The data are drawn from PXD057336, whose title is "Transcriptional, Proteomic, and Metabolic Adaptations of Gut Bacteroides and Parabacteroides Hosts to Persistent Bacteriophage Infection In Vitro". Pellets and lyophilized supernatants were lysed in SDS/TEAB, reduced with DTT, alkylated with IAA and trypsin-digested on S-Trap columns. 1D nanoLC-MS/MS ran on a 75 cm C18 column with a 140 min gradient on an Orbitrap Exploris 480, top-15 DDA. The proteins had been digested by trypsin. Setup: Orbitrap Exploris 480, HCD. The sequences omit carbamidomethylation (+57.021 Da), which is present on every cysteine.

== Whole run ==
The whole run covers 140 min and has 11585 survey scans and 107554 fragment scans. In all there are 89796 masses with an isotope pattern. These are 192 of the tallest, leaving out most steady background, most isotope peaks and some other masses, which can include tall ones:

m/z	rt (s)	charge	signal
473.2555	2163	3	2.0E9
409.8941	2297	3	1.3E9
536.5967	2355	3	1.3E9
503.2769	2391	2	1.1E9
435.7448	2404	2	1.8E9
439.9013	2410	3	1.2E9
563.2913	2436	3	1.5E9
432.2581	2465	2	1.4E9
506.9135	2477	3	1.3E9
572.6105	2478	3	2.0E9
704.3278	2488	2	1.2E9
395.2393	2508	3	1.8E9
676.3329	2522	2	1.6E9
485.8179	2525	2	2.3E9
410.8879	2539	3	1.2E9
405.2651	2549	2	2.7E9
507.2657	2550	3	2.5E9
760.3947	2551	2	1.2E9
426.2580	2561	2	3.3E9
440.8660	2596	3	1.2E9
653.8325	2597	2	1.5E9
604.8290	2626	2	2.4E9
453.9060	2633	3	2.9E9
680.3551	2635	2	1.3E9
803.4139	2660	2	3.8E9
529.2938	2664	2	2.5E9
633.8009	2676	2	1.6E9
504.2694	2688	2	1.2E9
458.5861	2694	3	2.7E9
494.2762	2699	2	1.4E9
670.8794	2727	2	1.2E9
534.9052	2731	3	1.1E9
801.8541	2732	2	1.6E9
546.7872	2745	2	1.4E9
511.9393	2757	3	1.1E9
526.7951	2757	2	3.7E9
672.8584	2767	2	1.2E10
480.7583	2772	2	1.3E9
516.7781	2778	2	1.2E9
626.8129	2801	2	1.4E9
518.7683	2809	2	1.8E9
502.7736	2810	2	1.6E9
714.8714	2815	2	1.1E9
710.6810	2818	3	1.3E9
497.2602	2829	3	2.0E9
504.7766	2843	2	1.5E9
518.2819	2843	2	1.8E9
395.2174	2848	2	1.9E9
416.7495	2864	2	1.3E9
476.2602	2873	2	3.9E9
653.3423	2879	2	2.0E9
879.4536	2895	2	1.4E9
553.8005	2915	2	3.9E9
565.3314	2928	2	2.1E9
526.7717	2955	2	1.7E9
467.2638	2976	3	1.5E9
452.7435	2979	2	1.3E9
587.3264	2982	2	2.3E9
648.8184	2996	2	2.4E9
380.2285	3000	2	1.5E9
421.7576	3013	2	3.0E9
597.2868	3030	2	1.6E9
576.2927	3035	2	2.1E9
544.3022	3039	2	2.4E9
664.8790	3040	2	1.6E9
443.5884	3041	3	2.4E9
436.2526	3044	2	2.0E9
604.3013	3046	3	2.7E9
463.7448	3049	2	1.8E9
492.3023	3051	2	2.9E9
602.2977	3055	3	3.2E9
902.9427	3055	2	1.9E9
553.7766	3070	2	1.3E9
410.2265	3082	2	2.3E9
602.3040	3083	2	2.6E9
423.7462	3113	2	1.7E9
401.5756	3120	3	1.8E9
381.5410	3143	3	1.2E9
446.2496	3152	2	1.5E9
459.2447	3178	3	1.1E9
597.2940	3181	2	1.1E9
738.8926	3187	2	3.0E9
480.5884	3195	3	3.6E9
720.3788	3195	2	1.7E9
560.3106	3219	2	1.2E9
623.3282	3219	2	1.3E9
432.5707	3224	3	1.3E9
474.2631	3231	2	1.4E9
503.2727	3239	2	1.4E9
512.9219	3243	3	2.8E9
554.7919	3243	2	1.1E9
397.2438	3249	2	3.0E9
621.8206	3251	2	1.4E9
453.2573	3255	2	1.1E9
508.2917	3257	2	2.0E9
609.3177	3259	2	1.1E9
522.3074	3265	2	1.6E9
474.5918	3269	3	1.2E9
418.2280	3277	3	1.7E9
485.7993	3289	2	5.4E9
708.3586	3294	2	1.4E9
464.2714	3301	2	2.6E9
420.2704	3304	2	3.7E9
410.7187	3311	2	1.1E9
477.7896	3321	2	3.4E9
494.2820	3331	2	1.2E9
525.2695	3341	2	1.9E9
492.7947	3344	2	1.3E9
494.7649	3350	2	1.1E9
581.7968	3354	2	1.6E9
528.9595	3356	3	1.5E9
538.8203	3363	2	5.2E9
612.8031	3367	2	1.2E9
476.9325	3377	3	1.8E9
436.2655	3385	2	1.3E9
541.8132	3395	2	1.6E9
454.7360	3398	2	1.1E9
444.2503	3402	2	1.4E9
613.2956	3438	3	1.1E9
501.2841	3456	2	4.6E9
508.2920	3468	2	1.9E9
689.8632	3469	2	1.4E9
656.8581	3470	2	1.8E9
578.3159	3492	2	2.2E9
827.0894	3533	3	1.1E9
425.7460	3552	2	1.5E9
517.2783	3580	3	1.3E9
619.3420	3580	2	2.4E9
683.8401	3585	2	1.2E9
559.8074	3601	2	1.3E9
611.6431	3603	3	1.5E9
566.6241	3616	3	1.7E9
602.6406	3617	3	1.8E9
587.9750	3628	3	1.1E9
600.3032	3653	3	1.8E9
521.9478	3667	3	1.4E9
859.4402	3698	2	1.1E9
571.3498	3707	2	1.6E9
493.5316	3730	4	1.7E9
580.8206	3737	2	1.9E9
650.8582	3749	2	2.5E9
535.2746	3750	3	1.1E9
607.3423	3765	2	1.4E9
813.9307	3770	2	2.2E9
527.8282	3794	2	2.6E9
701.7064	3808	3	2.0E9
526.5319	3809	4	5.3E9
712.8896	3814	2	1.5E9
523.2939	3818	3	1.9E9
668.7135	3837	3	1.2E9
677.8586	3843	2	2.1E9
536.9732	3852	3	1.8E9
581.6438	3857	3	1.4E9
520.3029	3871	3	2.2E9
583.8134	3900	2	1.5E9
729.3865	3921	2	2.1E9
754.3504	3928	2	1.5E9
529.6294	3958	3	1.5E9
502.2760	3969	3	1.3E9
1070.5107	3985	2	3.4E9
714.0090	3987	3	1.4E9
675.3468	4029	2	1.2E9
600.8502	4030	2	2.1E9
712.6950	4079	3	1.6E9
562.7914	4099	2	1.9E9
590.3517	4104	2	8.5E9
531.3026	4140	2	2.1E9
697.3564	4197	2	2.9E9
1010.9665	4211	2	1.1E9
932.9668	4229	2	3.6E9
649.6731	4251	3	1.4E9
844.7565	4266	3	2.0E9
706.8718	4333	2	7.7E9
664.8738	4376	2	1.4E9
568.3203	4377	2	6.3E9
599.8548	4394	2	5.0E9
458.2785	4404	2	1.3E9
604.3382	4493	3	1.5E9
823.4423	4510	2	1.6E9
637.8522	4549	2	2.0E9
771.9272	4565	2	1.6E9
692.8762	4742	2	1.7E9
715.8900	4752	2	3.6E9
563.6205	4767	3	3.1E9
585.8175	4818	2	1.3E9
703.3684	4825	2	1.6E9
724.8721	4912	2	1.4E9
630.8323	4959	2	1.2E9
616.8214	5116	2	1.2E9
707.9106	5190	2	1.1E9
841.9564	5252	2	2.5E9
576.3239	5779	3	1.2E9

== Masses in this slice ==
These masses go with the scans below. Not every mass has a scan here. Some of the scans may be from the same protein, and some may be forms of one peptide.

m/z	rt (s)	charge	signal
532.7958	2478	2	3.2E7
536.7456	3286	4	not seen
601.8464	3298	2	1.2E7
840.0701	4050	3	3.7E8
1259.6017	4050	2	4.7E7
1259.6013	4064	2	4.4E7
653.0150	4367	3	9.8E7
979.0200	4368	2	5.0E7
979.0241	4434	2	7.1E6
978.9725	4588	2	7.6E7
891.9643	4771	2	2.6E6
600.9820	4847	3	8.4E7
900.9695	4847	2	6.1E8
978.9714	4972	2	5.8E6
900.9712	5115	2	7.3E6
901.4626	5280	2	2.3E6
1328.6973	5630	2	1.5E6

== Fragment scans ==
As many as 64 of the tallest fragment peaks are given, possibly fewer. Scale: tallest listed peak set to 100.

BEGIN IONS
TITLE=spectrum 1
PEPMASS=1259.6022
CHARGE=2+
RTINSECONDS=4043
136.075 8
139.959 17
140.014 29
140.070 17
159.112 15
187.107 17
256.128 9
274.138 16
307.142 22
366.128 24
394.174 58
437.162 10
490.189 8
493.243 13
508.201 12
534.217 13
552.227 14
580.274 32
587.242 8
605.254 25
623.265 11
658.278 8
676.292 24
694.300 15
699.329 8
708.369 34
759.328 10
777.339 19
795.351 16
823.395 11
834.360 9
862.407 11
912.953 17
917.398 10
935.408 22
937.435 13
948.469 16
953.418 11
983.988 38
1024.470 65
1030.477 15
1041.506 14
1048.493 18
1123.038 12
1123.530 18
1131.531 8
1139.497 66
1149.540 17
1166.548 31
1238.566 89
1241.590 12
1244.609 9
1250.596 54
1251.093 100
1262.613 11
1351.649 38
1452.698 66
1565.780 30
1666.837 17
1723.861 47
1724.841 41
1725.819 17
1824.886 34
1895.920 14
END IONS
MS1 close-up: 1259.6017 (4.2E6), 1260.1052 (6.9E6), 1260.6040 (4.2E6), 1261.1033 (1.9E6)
Interpreted peaks: 307.142 -> y2 | 394.174 -> y3 | 493.243 -> y4 | 580.274 -> y5 | 708.369 -> y6 | 823.395 -> y7 | 937.435 -> y8 | 1024.470 -> y9 | 1139.497 -> y10 | 1238.566 -> y11 | 1351.649 -> y12 | 1452.698 -> y13 | 1565.780 -> y14 | 1666.837 -> y15 | 1723.861 -> y16 | 1824.886 -> y17 | 912.953 -> y17++ | 1895.920 -> y18 | 948.469 -> y18++ | 983.988 -> y19++ | 1041.506 -> y20++ | 1123.038 -> y21++ | 1166.548 -> y22++ | 187.107 -> b2 | 274.138 -> b3 | 552.227 -> b5 | 623.265 -> b6 | 694.300 -> b7 | 795.351 -> b8 | 953.418 -> b10 | 256.128 -> b3-H2O | 534.217 -> b5-H2O | 605.254 -> b6-H2O | 676.292 -> b7-H2O | 777.339 -> b8-H2O | 834.360 -> b9-H2O | 935.408 -> b10-H2O | 1048.493 -> b11-H2O | 1149.540 -> b12-H2O | 1262.613 -> b13-H2O | 159.112 -> a2 | 1250.596 -> precursor-H2O++ | 1251.093 -> precursor-NH3++ | 366.128 -> int. SYD | 136.075 -> imm Y | 1123.530 -> y21++ M+1
Likeliest peptide: SVSYDAATGTLTIVDSNDKSVSCK (prob. 99%)

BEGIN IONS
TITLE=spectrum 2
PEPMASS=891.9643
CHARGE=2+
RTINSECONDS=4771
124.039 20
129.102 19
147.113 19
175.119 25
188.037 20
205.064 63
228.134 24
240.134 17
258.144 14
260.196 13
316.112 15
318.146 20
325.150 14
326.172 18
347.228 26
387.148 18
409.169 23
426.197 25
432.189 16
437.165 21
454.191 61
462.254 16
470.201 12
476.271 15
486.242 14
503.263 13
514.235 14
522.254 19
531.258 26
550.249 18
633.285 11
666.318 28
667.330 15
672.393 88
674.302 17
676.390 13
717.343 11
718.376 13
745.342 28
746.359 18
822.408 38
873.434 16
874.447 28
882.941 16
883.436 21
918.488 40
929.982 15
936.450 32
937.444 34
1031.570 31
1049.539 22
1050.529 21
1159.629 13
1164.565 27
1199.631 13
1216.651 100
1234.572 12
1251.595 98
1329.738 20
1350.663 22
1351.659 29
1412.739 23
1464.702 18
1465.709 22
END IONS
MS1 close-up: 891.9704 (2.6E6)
Interpreted peaks: 147.113 -> y1 | 260.196 -> y2 | 476.271 -> y4 | 676.390 -> y6 | 918.488 -> y8 | 1031.570 -> y9 | 1159.629 -> y10 | 1216.651 -> y11 | 1329.738 -> y12 | 325.150 -> b3 | 454.191 -> b4 | 129.102 -> y1-H2O | 1199.631 -> y11-NH3 | 437.165 -> b4-NH3 | 550.249 -> b5-NH3 | 426.197 -> a4
Likeliest peptide: ID(-h2o)NEIGQINQSLTDLK (prob. 80%)

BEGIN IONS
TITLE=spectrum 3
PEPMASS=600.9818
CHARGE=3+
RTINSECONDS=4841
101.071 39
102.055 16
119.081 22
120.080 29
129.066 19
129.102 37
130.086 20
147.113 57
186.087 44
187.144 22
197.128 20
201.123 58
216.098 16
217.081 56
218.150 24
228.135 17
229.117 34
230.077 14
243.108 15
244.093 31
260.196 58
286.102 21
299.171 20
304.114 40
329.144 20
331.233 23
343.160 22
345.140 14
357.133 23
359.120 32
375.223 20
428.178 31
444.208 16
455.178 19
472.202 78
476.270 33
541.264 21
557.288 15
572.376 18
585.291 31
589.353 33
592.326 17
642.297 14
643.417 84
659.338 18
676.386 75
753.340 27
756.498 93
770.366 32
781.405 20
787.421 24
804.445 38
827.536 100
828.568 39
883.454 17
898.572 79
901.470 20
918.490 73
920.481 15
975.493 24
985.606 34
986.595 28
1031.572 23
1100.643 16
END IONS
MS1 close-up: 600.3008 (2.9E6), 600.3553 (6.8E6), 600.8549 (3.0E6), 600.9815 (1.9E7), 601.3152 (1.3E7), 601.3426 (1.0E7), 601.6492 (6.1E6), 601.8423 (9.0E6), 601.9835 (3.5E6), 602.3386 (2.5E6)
Interpreted peaks: 147.113 -> y1 | 260.196 -> y2 | 375.223 -> y3 | 476.270 -> y4 | 589.353 -> y5 | 676.386 -> y6 | 804.445 -> y7 | 918.490 -> y8 | 1031.572 -> y9 | 229.117 -> b2 | 343.160 -> b3 | 472.202 -> b4 | 585.291 -> b5 | 770.366 -> b7 | 883.454 -> b8 | 129.102 -> y1-H2O | 130.086 -> y1-NH3 | 787.421 -> y7-NH3 | 455.178 -> b4-NH3 | 753.340 -> b7-NH3 | 201.123 -> a2 | 444.208 -> a4 | 557.288 -> a5 | 299.171 -> int. IGQ | 359.120 -> int. DNE | 101.071 -> imm Q | 102.055 -> imm E
Likeliest peptide: IDNEIGQINQSLTDLK (prob. 99%)

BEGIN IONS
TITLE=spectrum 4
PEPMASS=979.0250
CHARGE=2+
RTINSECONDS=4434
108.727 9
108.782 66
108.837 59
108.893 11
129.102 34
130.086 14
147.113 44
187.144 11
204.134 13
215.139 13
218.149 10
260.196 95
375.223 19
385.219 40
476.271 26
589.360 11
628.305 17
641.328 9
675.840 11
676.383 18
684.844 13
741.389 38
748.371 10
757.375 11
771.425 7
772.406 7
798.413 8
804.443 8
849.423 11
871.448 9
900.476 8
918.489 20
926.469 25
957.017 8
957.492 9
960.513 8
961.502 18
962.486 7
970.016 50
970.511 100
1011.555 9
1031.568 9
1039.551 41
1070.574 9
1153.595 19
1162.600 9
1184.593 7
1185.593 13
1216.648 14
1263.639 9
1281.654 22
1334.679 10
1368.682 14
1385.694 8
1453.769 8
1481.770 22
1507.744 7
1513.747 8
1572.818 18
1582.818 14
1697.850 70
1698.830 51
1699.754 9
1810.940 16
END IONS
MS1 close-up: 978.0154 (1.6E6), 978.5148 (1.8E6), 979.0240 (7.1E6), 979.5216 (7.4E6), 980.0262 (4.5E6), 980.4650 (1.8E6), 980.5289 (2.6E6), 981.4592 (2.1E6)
Compared with scan 3, this peptide measures about 156.11 Da heavier. Recurring here: scan 3's y2, y3, y4, y5, y6, y7, y8 and y9. Moved by the same mass: that scan's b2 to 385.219 (b3 here), b4 to 628.305 (b5 here), b5 to 741.389 (b6 here), b7 to 926.469 (b8 here), b8 to 1039.551 (b9 here).
Interpreted peaks: 147.113 -> y1 | 260.196 -> y2 | 375.223 -> y3 | 476.271 -> y4 | 589.360 -> y5 | 676.383 -> y6 | 804.443 -> y7 | 918.489 -> y8 | 1031.568 -> y9 | 1216.648 -> y11 | 1572.818 -> y14 | 385.219 -> b3 | 628.305 -> b5 | 741.389 -> b6 | 798.413 -> b7 | 926.469 -> b8 | 1039.551 -> b9 | 1153.595 -> b10 | 1281.654 -> b11 | 641.328 -> b11++ | 1368.682 -> b12 | 684.844 -> b12++ | 1481.770 -> b13 | 1582.818 -> b14 | 1697.850 -> b15 | 849.423 -> b15++ | 1810.940 -> b16 | 129.102 -> y1-H2O | 130.086 -> y1-NH3 | 900.476 -> y8-H2O | 1263.639 -> b11-H2O | 675.840 -> b12-H2O++ | 1011.555 -> a9 | 1453.769 -> a13 | 970.016 -> precursor-H2O++ | 970.511 -> precursor-NH3++ | 187.144 -> int. LT-CO | 215.139 -> int. LT
Likeliest peptide: RIDNEIGQINQSLTDLK (prob. 99%)

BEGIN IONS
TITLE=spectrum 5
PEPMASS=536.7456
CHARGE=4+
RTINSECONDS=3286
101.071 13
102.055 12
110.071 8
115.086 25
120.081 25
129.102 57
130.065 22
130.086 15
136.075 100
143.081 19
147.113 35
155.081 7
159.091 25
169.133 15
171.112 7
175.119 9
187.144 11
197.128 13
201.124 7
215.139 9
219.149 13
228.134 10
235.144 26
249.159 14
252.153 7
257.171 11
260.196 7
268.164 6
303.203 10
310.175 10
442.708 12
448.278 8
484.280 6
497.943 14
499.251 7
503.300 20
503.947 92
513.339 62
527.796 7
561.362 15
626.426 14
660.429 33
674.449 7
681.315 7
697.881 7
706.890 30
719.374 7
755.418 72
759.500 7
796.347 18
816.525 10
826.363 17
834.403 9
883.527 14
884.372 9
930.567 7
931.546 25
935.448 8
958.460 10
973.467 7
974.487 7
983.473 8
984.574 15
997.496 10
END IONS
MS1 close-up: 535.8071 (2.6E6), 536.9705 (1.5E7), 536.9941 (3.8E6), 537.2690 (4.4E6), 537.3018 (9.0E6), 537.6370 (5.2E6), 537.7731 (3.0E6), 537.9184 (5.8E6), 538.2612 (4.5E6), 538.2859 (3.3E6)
Interpreted peaks: 147.113 -> y1 | 503.300 -> y4 | 252.153 -> y4++ | 719.374 -> y6 | 834.403 -> y7 | 935.448 -> y8 | 129.102 -> y1-H2O | 130.086 -> y1-NH3 | 235.144 -> a2 | 102.055 -> imm E | 110.071 -> imm H | 136.075 -> imm Y | 159.091 -> imm W
Likeliest peptide: YVETHYTEWTDTDPMKK (prob. 90%)
Probably co-isolated: VPGDKQTGAEIPLGVK, 3+, precursor 536.97. Ions: 197.128 -> b2 | 303.203 -> y3 | 513.339 -> y5 | 626.426 -> y6 | 883.527 -> y9 | 983.473 -> b10 | 984.574 -> y10

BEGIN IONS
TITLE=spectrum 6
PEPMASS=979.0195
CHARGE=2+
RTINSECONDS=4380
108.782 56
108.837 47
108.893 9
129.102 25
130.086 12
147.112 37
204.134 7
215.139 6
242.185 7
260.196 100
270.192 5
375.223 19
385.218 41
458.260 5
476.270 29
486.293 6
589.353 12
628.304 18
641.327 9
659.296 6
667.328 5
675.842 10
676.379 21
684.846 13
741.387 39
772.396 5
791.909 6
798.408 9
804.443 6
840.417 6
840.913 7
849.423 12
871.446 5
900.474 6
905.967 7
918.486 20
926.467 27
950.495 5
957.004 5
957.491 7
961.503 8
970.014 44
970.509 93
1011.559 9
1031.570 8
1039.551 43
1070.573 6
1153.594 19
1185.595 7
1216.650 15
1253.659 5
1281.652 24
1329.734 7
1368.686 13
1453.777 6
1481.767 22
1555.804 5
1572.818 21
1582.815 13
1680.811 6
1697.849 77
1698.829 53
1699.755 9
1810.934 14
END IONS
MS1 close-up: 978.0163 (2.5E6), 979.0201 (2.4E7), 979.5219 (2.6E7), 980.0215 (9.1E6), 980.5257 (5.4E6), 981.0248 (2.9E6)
Same precursor as scan 4. Shared peaks include that scan's y4, y5, y6, y7, y8, y9, y11 and y14.
Interpreted peaks: 147.112 -> y1 | 260.196 -> y2 | 375.223 -> y3 | 476.270 -> y4 | 589.353 -> y5 | 676.379 -> y6 | 804.443 -> y7 | 918.486 -> y8 | 1031.570 -> y9 | 1216.650 -> y11 | 1329.734 -> y12 | 1572.818 -> y14 | 270.192 -> b2 | 385.218 -> b3 | 628.304 -> b5 | 741.387 -> b6 | 798.408 -> b7 | 926.467 -> b8 | 1039.551 -> b9 | 1153.594 -> b10 | 1281.652 -> b11 | 641.327 -> b11++ | 1368.686 -> b12 | 684.846 -> b12++ | 1481.767 -> b13 | 1582.815 -> b14 | 791.909 -> b14++ | 1697.849 -> b15 | 849.423 -> b15++ | 1810.934 -> b16 | 905.967 -> b16++ | 129.102 -> y1-H2O | 130.086 -> y1-NH3 | 242.185 -> y2-H2O | 458.260 -> y4-H2O | 900.474 -> y8-H2O | 1555.804 -> y14-NH3 | 675.842 -> b12-H2O++ | 1680.811 -> b15-NH3 | 840.417 -> b15-H2O++ | 840.913 -> b15-NH3++ | 1011.559 -> a9 | 1253.659 -> a11 | 1453.777 -> a13 | 970.014 -> precursor-H2O++ | 970.509 -> precursor-NH3++ | 215.139 -> int. LT
Likeliest peptide: RIDNEIGQINQSLTDLK (prob. 99%)

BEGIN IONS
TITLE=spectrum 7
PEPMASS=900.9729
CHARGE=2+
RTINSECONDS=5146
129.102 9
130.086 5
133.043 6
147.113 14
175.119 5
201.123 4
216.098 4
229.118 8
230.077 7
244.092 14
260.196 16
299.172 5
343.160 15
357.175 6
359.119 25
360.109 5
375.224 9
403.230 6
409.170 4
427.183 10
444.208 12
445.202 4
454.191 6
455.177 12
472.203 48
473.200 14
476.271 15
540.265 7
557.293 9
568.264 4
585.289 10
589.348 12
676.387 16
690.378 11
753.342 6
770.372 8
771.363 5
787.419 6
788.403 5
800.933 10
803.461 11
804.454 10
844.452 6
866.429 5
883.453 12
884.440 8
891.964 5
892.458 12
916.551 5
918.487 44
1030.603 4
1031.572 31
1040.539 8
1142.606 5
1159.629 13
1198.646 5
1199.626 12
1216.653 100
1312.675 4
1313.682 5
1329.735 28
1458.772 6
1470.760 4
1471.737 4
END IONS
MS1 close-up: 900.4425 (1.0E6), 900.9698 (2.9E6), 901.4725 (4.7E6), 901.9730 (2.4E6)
Same neutral mass as scan 3, at another charge, but 5 min later. Recurring here: that scan's b8, y1, y2, y3, y4, y6, y8 and y9.
Interpreted peaks: 147.113 -> y1 | 260.196 -> y2 | 375.224 -> y3 | 476.271 -> y4 | 676.387 -> y6 | 918.487 -> y8 | 1031.572 -> y9 | 1159.629 -> y10 | 1216.653 -> y11 | 1329.735 -> y12 | 1458.772 -> y13 | 229.118 -> b2 | 343.160 -> b3 | 472.203 -> b4 | 585.289 -> b5 | 770.372 -> b7 | 883.453 -> b8 | 129.102 -> y1-H2O | 130.086 -> y1-NH3 | 787.419 -> y7-NH3 | 1142.606 -> y10-NH3 | 1198.646 -> y11-H2O | 1199.626 -> y11-NH3 | 454.191 -> b4-H2O | 455.177 -> b4-NH3 | 568.264 -> b5-NH3 | 753.342 -> b7-NH3 | 866.429 -> b8-NH3 | 201.123 -> a2 | 444.208 -> a4 | 557.293 -> a5 | 891.964 -> precursor-H2O++ | 892.458 -> precursor-NH3++ | 216.098 -> int. QS | 230.077 -> int. DN | 244.092 -> int. NE | 299.172 -> int. IGQ | 357.175 -> int. NEI | 359.119 -> int. DNE
Likeliest peptide: IDNEIGQINQSLTDLK (prob. 99%)

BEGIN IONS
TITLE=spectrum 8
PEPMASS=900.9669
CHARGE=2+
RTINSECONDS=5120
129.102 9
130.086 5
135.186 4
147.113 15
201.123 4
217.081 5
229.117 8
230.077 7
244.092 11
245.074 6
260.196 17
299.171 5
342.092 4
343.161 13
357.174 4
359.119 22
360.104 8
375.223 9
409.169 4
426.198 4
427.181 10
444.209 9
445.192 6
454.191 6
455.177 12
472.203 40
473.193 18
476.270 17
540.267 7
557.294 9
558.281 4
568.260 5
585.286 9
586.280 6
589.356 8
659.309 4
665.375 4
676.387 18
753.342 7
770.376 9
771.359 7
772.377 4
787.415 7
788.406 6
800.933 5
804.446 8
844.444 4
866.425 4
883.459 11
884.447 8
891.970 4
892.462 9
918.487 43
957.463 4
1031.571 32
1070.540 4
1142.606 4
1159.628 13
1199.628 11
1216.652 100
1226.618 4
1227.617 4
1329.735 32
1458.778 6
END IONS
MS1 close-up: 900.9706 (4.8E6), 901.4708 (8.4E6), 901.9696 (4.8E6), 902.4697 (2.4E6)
Same neutral mass as scan 3, at another charge, but 5 min later. Shared peaks include that scan's y2, y3, y4, y5, y6, y7, y8 and y9.
Interpreted peaks: 147.113 -> y1 | 260.196 -> y2 | 375.223 -> y3 | 476.270 -> y4 | 589.356 -> y5 | 676.387 -> y6 | 804.446 -> y7 | 918.487 -> y8 | 1031.571 -> y9 | 1159.628 -> y10 | 1216.652 -> y11 | 1329.735 -> y12 | 665.375 -> y12++ | 1458.778 -> y13 | 229.117 -> b2 | 343.161 -> b3 | 472.203 -> b4 | 585.286 -> b5 | 883.459 -> b8 | 129.102 -> y1-H2O | 130.086 -> y1-NH3 | 787.415 -> y7-NH3 | 1142.606 -> y10-NH3 | 1199.628 -> y11-NH3 | 454.191 -> b4-H2O | 455.177 -> b4-NH3 | 568.260 -> b5-NH3 | 753.342 -> b7-NH3 | 866.425 -> b8-NH3 | 201.123 -> a2 | 444.209 -> a4 | 557.294 -> a5 | 891.970 -> precursor-H2O++ | 892.462 -> precursor-NH3++ | 217.081 -> int. TD | 230.077 -> int. DN | 244.092 -> int. NE | 299.171 -> int. IGQ | 357.174 -> int. NEI | 359.119 -> int. DNE
Likeliest peptide: IDNEIGQINQSLTDLK (prob. 99%)

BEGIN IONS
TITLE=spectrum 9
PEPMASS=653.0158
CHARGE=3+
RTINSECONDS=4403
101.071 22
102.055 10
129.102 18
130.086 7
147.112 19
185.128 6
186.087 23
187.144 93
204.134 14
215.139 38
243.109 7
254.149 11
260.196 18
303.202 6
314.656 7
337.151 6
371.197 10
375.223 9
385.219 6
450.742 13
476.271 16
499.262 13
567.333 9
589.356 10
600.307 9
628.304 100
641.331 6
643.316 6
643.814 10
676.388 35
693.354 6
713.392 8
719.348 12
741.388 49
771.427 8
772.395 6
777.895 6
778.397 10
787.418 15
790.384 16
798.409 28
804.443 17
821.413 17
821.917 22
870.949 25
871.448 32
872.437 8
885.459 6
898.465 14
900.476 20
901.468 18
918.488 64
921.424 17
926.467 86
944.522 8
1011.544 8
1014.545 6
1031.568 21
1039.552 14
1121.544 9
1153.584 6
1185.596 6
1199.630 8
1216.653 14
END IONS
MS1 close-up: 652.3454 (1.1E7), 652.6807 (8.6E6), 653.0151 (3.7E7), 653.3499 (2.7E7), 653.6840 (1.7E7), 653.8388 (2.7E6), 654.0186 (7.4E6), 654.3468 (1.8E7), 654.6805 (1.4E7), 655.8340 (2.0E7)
The same neutral mass as scan 6, at another charge and at about the same time. The peaks in common include scan 6's y3, y4, y5, y6, y7, y8, y9 and y11.
Interpreted peaks: 147.112 -> y1 | 260.196 -> y2 | 375.223 -> y3 | 476.271 -> y4 | 589.356 -> y5 | 676.388 -> y6 | 804.443 -> y7 | 918.488 -> y8 | 1031.568 -> y9 | 1216.653 -> y11 | 385.219 -> b3 | 499.262 -> b4 | 628.304 -> b5 | 314.656 -> b5++ | 741.388 -> b6 | 371.197 -> b6++ | 798.409 -> b7 | 926.467 -> b8 | 1039.552 -> b9 | 1153.584 -> b10 | 641.331 -> b11++ | 129.102 -> y1-H2O | 130.086 -> y1-NH3 | 787.418 -> y7-NH3 | 900.476 -> y8-H2O | 901.468 -> y8-NH3 | 450.742 -> y8-H2O++ | 1014.545 -> y9-NH3 | 1199.630 -> y11-NH3 | 778.397 -> y14-NH3++ | 600.307 -> a5 | 713.392 -> a6 | 186.087 -> int. GQ | 187.144 -> int. LT-CO | 215.139 -> int. LT | 243.109 -> int. NQ | 101.071 -> imm Q | 102.055 -> imm E
Likeliest peptide: RIDNEIGQINQSLTDLK (prob. 99%)

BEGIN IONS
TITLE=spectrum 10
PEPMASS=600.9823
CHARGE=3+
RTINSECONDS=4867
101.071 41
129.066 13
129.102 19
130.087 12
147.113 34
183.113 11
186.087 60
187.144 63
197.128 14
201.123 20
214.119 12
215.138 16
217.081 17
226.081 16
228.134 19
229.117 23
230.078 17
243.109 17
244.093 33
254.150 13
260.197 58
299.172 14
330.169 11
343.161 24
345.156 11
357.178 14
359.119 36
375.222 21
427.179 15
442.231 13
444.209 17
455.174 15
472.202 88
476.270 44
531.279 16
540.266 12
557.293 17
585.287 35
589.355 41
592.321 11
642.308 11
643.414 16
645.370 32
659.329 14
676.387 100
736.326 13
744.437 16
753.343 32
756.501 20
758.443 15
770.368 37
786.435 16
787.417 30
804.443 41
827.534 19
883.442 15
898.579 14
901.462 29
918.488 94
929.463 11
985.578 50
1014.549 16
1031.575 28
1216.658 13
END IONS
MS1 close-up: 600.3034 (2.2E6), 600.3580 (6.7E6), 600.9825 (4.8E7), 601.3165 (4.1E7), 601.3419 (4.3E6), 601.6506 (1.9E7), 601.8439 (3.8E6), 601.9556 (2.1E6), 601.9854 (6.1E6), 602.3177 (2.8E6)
The same precursor as scan 3 and at about the same time. Shared peaks include scan 3's y2, y3, y4, y5, y6, y7, y8 and y9.
Interpreted peaks: 147.113 -> y1 | 260.197 -> y2 | 375.222 -> y3 | 476.270 -> y4 | 589.355 -> y5 | 676.387 -> y6 | 804.443 -> y7 | 918.488 -> y8 | 1031.575 -> y9 | 1216.658 -> y11 | 229.117 -> b2 | 343.161 -> b3 | 472.202 -> b4 | 585.287 -> b5 | 642.308 -> b6 | 770.368 -> b7 | 883.442 -> b8 | 129.102 -> y1-H2O | 130.087 -> y1-NH3 | 786.435 -> y7-H2O | 787.417 -> y7-NH3 | 901.462 -> y8-NH3 | 1014.549 -> y9-NH3 | 455.174 -> b4-NH3 | 753.343 -> b7-NH3 | 201.123 -> a2 | 444.209 -> a4 | 557.293 -> a5 | 186.087 -> int. GQ | 187.144 -> int. LT-CO | 197.128 -> int. LT-H2O | 215.138 -> int. LT | 217.081 -> int. TD | 226.081 -> int. NE-H2O | 228.134 -> int. IN | 230.078 -> int. DN | 243.109 -> int. NQ | 244.093 -> int. NE | 299.172 -> int. IGQ | 357.178 -> int. NEI | 359.119 -> int. DNE | 101.071 -> imm Q
Likeliest peptide: IDNEIGQINQSLTDLK (prob. 99%)

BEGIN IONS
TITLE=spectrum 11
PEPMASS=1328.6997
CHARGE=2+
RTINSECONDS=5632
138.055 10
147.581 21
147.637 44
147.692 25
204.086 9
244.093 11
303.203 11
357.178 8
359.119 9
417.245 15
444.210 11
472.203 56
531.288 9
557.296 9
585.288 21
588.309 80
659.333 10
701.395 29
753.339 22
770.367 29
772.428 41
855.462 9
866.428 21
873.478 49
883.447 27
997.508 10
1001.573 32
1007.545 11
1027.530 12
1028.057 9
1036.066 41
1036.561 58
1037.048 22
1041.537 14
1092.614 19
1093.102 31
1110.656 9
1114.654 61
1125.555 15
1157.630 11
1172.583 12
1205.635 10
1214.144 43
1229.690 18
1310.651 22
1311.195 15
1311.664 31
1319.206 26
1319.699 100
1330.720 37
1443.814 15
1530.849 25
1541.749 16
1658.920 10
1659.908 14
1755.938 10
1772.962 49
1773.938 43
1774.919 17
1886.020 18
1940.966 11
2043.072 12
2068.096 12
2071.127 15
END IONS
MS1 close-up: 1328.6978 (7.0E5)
Interpreted peaks: 303.203 -> y3 | 417.245 -> y4 | 531.288 -> y5 | 588.309 -> y6 | 701.395 -> y7 | 772.428 -> y8 | 873.478 -> y9 | 1001.573 -> y10 | 1114.654 -> y11 | 1229.690 -> y12 | 1330.720 -> y13 | 1443.814 -> y14 | 1530.849 -> y15 | 1658.920 -> y16 | 1772.962 -> y17 | 1886.020 -> y18 | 1007.545 -> y19++ | 2071.127 -> y20 | 1036.066 -> y20++ | 1092.614 -> y21++ | 1214.144 -> y23++ | 472.203 -> b4 | 585.288 -> b5 | 770.367 -> b7 | 883.447 -> b8 | 997.508 -> b9 | 1125.555 -> b10 | 1541.749 -> b14 | 2068.096 -> b19 | 1205.635 -> b23++ | 855.462 -> y9-H2O | 1755.938 -> y17-NH3 | 1027.530 -> y20-NH3++ | 753.339 -> b7-NH3 | 866.428 -> b8-NH3 | 444.210 -> a4 | 557.296 -> a5 | 1319.206 -> precursor-H2O++ | 1319.699 -> precursor-NH3++ | 244.093 -> int. NE | 357.178 -> int. NEI | 359.119 -> int. DNE | 1036.561 -> y20++ M+1
Likeliest peptide: IDNEIGQINQSLTDLKTAIGNNGVK as its M+1 isotope (prob. 99%)

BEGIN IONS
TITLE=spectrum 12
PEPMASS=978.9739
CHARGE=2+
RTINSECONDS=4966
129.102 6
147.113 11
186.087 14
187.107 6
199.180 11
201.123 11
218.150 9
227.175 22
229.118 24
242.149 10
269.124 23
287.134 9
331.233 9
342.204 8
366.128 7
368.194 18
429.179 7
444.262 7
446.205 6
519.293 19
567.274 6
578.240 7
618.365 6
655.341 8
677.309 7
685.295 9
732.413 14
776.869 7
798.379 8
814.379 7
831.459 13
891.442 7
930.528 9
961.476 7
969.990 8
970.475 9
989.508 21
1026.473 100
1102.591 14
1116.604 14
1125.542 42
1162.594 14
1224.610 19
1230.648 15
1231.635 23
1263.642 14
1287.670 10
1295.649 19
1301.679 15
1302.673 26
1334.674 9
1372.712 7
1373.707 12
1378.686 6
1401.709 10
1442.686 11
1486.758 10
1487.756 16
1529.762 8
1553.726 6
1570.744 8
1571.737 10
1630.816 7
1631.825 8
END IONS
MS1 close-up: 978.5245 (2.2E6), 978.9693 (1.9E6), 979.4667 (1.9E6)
Against scan 1, the neutral mass is about 561.26 Da lighter. The peaks in common include that scan's b2. Moved by the same mass: scan 1's y6 to 147.113 (y1 here), y10 to 578.240 (y5 here), y11 to 677.309 (y6 here), y13 to 891.442 (y8 here), y16 to 1162.594 (y11 here).
Interpreted peaks: 147.113 -> y1 | 578.240 -> y5 | 677.309 -> y6 | 891.442 -> y8 | 1162.594 -> y11 | 1263.642 -> y12 | 1334.674 -> y13 | 187.107 -> b2 | 129.102 -> y1-H2O
Likeliest peptide: SVSYDAATGTLTIVDSNDK (prob. 90%)
Probably co-isolated: NATVQM(ox)AVVPMLCGSSFK, 2+, precursor 978.46. Ions: 186.087 -> b2 | 287.134 -> b3 | 685.295 -> y6 | 798.379 -> y7 | 1026.473 -> y9 | 1125.542 -> y10 | 1224.610 -> y11 | 1295.649 -> y12 | 1442.686 -> y13 | 1570.744 -> y14

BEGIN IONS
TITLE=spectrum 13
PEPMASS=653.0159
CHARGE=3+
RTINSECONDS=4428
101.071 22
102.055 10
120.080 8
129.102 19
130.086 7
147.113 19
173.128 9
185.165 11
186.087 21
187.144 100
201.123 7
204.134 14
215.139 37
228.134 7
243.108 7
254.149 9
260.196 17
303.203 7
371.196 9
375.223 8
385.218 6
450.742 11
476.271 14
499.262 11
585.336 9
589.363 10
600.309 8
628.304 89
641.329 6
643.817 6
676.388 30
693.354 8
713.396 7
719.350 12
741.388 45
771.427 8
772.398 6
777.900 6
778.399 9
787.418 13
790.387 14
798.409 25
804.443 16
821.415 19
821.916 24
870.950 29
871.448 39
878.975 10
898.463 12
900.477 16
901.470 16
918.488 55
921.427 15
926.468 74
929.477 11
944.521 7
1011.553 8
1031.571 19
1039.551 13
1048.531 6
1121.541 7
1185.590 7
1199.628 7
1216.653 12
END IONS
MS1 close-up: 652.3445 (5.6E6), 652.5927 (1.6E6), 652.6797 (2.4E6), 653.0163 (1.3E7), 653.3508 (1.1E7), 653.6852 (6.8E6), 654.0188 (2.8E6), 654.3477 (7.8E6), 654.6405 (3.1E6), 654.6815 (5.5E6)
The same precursor as scan 9 and at about the same time. The peaks in common include scan 9's y2, y3, y4, y6, y7, y8, y9 and y11.
Interpreted peaks: 147.113 -> y1 | 260.196 -> y2 | 375.223 -> y3 | 476.271 -> y4 | 676.388 -> y6 | 804.443 -> y7 | 918.488 -> y8 | 1031.571 -> y9 | 1216.653 -> y11 | 385.218 -> b3 | 499.262 -> b4 | 628.304 -> b5 | 741.388 -> b6 | 371.196 -> b6++ | 798.409 -> b7 | 926.468 -> b8 | 1039.551 -> b9 | 641.329 -> b11++ | 129.102 -> y1-H2O | 130.086 -> y1-NH3 | 787.418 -> y7-NH3 | 900.477 -> y8-H2O | 901.470 -> y8-NH3 | 450.742 -> y8-H2O++ | 1199.628 -> y11-NH3 | 778.399 -> y14-NH3++ | 600.309 -> a5 | 713.396 -> a6 | 1011.553 -> a9 | 173.128 -> int. SL-CO | 186.087 -> int. GQ | 187.144 -> int. LT-CO | 201.123 -> int. SL | 215.139 -> int. LT | 228.134 -> int. IN | 243.108 -> int. NQ | 101.071 -> imm Q | 102.055 -> imm E
Likeliest peptide: RIDNEIGQINQSLTDLK (prob. 99%)

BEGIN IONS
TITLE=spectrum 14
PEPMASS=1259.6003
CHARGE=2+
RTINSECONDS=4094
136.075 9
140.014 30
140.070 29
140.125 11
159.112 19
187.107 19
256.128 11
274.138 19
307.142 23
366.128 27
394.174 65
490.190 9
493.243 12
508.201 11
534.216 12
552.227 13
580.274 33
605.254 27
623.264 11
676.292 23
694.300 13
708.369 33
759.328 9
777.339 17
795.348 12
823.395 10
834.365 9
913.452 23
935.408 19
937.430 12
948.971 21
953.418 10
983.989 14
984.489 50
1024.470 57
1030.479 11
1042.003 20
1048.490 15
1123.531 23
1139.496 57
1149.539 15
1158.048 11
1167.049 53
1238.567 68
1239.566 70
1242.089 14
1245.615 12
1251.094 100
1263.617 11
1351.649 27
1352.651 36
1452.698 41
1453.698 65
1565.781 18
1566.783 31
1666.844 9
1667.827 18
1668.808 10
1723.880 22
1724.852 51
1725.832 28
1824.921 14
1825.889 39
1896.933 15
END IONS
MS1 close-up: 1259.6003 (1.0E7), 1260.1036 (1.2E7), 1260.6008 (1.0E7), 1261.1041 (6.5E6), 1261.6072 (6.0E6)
Same precursor as scan 1. The peaks in common include scan 1's y8, y9, y10, y11, y12, y13, y14 and y19++.
Interpreted peaks: 307.142 -> y2 | 394.174 -> y3 | 493.243 -> y4 | 580.274 -> y5 | 708.369 -> y6 | 823.395 -> y7 | 937.430 -> y8 | 1024.470 -> y9 | 1139.496 -> y10 | 1238.567 -> y11 | 1351.649 -> y12 | 1452.698 -> y13 | 1565.781 -> y14 | 983.989 -> y19++ | 187.107 -> b2 | 274.138 -> b3 | 552.227 -> b5 | 623.264 -> b6 | 694.300 -> b7 | 795.348 -> b8 | 953.418 -> b10 | 256.128 -> b3-H2O | 534.216 -> b5-H2O | 605.254 -> b6-H2O | 676.292 -> b7-H2O | 777.339 -> b8-H2O | 834.365 -> b9-H2O | 935.408 -> b10-H2O | 1048.490 -> b11-H2O | 1149.539 -> b12-H2O | 159.112 -> a2 | 1251.094 -> precursor-NH3++ | 366.128 -> int. SYD | 136.075 -> imm Y | 1239.566 -> y11 M+1 | 1352.651 -> y12 M+1 | 1453.698 -> y13 M+1 | 1566.783 -> y14 M+1
Likeliest peptide: SVSYDAATGTLTIVDSNDKSVSCK (prob. 99%)

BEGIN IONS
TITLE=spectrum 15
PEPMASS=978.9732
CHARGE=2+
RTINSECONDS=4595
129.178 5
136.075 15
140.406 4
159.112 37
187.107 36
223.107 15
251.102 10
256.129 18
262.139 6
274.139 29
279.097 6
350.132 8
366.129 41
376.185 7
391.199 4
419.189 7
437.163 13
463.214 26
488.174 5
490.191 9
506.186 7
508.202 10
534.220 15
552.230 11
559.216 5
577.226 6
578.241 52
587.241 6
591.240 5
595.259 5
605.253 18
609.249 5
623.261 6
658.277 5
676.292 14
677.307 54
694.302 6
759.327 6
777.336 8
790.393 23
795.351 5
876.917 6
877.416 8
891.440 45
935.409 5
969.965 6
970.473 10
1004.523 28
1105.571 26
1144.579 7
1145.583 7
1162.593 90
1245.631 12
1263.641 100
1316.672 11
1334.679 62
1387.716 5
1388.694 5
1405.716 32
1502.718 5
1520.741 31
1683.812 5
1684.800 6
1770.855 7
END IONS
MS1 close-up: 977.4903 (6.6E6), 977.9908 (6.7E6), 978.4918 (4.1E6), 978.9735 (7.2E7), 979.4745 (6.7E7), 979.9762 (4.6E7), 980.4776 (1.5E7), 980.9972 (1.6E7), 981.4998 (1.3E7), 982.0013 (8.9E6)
Same precursor as scan 12, but 6 min earlier. Recurring here: that scan's b2, y5, y6, y8, y11, y12 and y13.
Interpreted peaks: 262.139 -> y2 | 376.185 -> y3 | 463.214 -> y4 | 578.241 -> y5 | 677.307 -> y6 | 790.393 -> y7 | 891.440 -> y8 | 1004.523 -> y9 | 1105.571 -> y10 | 1162.593 -> y11 | 1263.641 -> y12 | 1334.679 -> y13 | 1405.716 -> y14 | 1520.741 -> y15 | 1683.812 -> y16 | 187.107 -> b2 | 274.139 -> b3 | 552.230 -> b5 | 623.261 -> b6 | 694.302 -> b7 | 795.351 -> b8 | 1144.579 -> y11-H2O | 1245.631 -> y12-H2O | 1316.672 -> y13-H2O | 1387.716 -> y14-H2O | 1388.694 -> y14-NH3 | 1502.718 -> y15-H2O | 876.917 -> y17-H2O++ | 877.416 -> y17-NH3++ | 256.129 -> b3-H2O | 419.189 -> b4-H2O | 534.220 -> b5-H2O | 605.253 -> b6-H2O | 676.292 -> b7-H2O | 777.336 -> b8-H2O | 935.409 -> b10-H2O | 159.112 -> a2 | 969.965 -> precursor-H2O++ | 223.107 -> int. SY-CO | 251.102 -> int. SY | 279.097 -> int. YD | 350.132 -> int. YDA | 366.129 -> int. SYD | 437.163 -> int. SYDA | 136.075 -> imm Y | 970.473 -> precursor-H2O++ M+1 | 1145.583 -> y11-H2O M+1
Likeliest peptide: SVSYDAATGTLTIVDSNDK (prob. 99%)

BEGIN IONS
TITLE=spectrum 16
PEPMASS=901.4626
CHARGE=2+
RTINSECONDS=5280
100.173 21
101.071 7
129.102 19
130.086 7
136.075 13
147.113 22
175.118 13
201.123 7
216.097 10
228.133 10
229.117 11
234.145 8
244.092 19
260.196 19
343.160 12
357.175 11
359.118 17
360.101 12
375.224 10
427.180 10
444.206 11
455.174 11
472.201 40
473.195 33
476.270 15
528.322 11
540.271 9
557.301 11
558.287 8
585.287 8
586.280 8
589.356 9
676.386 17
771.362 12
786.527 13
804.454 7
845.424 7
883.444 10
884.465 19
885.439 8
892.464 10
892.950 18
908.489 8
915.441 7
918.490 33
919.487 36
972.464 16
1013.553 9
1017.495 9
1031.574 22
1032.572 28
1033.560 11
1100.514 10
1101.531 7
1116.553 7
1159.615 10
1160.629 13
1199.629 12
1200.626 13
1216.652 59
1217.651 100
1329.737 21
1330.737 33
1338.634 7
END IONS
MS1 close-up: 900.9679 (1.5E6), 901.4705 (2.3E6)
Interpreted peaks: 147.113 -> y1 | 260.196 -> y2 | 375.224 -> y3 | 476.270 -> y4 | 589.356 -> y5 | 676.386 -> y6 | 804.454 -> y7 | 918.490 -> y8 | 1031.574 -> y9 | 1159.615 -> y10 | 1216.652 -> y11 | 1329.737 -> y12 | 229.117 -> b2 | 343.160 -> b3 | 472.201 -> b4 | 585.287 -> b5 | 883.444 -> b8 | 129.102 -> y1-H2O | 130.086 -> y1-NH3 | 1013.553 -> y9-H2O | 1199.629 -> y11-NH3 | 455.174 -> b4-NH3 | 201.123 -> a2 | 444.206 -> a4 | 892.464 -> precursor-NH3++ | 357.175 -> int. NEI | 359.118 -> int. DNE | 101.071 -> imm Q | 919.487 -> y8 M+1 | 1032.572 -> y9 M+1 | 1200.626 -> y11-NH3 M+1 | 1217.651 -> y11 M+1 | 1330.737 -> y12 M+1
Likeliest peptide: IDNEIGQINQSLTDLK as its M+1 isotope (prob. 65%); IDNEIGQ(deam)INQSLTDLK (prob. 15%); IDNEIGQIN(deam)QSLTDLK (prob. 5%)

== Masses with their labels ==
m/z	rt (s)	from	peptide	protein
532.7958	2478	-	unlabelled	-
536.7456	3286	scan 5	YVETHYTEWTDTDPMKK	a variant or close relative of DUF4988 domain-containing protein (A0A412P9Z9)
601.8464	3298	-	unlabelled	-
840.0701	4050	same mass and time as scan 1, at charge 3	SVSYDAATGTLTIVDSNDKSVSCK	DUF4988 domain-containing protein (A0A412P9Z9)
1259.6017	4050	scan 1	SVSYDAATGTLTIVDSNDKSVSCK	DUF4988 domain-containing protein (A0A412P9Z9)
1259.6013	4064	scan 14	SVSYDAATGTLTIVDSNDKSVSCK	DUF4988 domain-containing protein (A0A412P9Z9)
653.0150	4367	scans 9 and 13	RIDNEIGQINQSLTDLK	DUF4988 domain-containing protein (A0A412P9Z9)
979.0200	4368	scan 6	RIDNEIGQINQSLTDLK	DUF4988 domain-containing protein (A0A412P9Z9)
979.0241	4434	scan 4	RIDNEIGQINQSLTDLK	DUF4988 domain-containing protein (A0A412P9Z9)
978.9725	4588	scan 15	SVSYDAATGTLTIVDSNDK	DUF4988 domain-containing protein (A0A412P9Z9)
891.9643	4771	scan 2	ID(-h2o)NEIGQINQSLTDLK (uncertain)	DUF4988 domain-containing protein (A0A412P9Z9), if the peptide is right
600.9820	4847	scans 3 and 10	IDNEIGQINQSLTDLK	DUF4988 domain-containing protein (A0A412P9Z9)
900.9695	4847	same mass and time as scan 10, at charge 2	IDNEIGQINQSLTDLK	DUF4988 domain-containing protein (A0A412P9Z9)
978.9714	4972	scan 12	SVSYDAATGTLTIVDSNDK	DUF4988 domain-containing protein (A0A412P9Z9)
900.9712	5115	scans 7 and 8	IDNEIGQINQSLTDLK	DUF4988 domain-containing protein (A0A412P9Z9)
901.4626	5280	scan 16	IDNEIGQINQSLTDLK as its M+1 isotope (modification uncertain)	DUF4988 domain-containing protein (A0A412P9Z9)
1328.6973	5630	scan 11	IDNEIGQINQSLTDLKTAIGNNGVK as its M+1 isotope	DUF4988 domain-containing protein (A0A412P9Z9)

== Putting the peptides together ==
- Scans 1, 3, 4, 5, 6, 7, 8, 9, 10, 11, 12, 13, 14, 15 and 16: 6 peptides of DUF4988 domain-containing protein (DWX27_08200, A0A412P9Z9, Bacteroides intestinalis) or of its close relatives. Scan 2 may belong here too.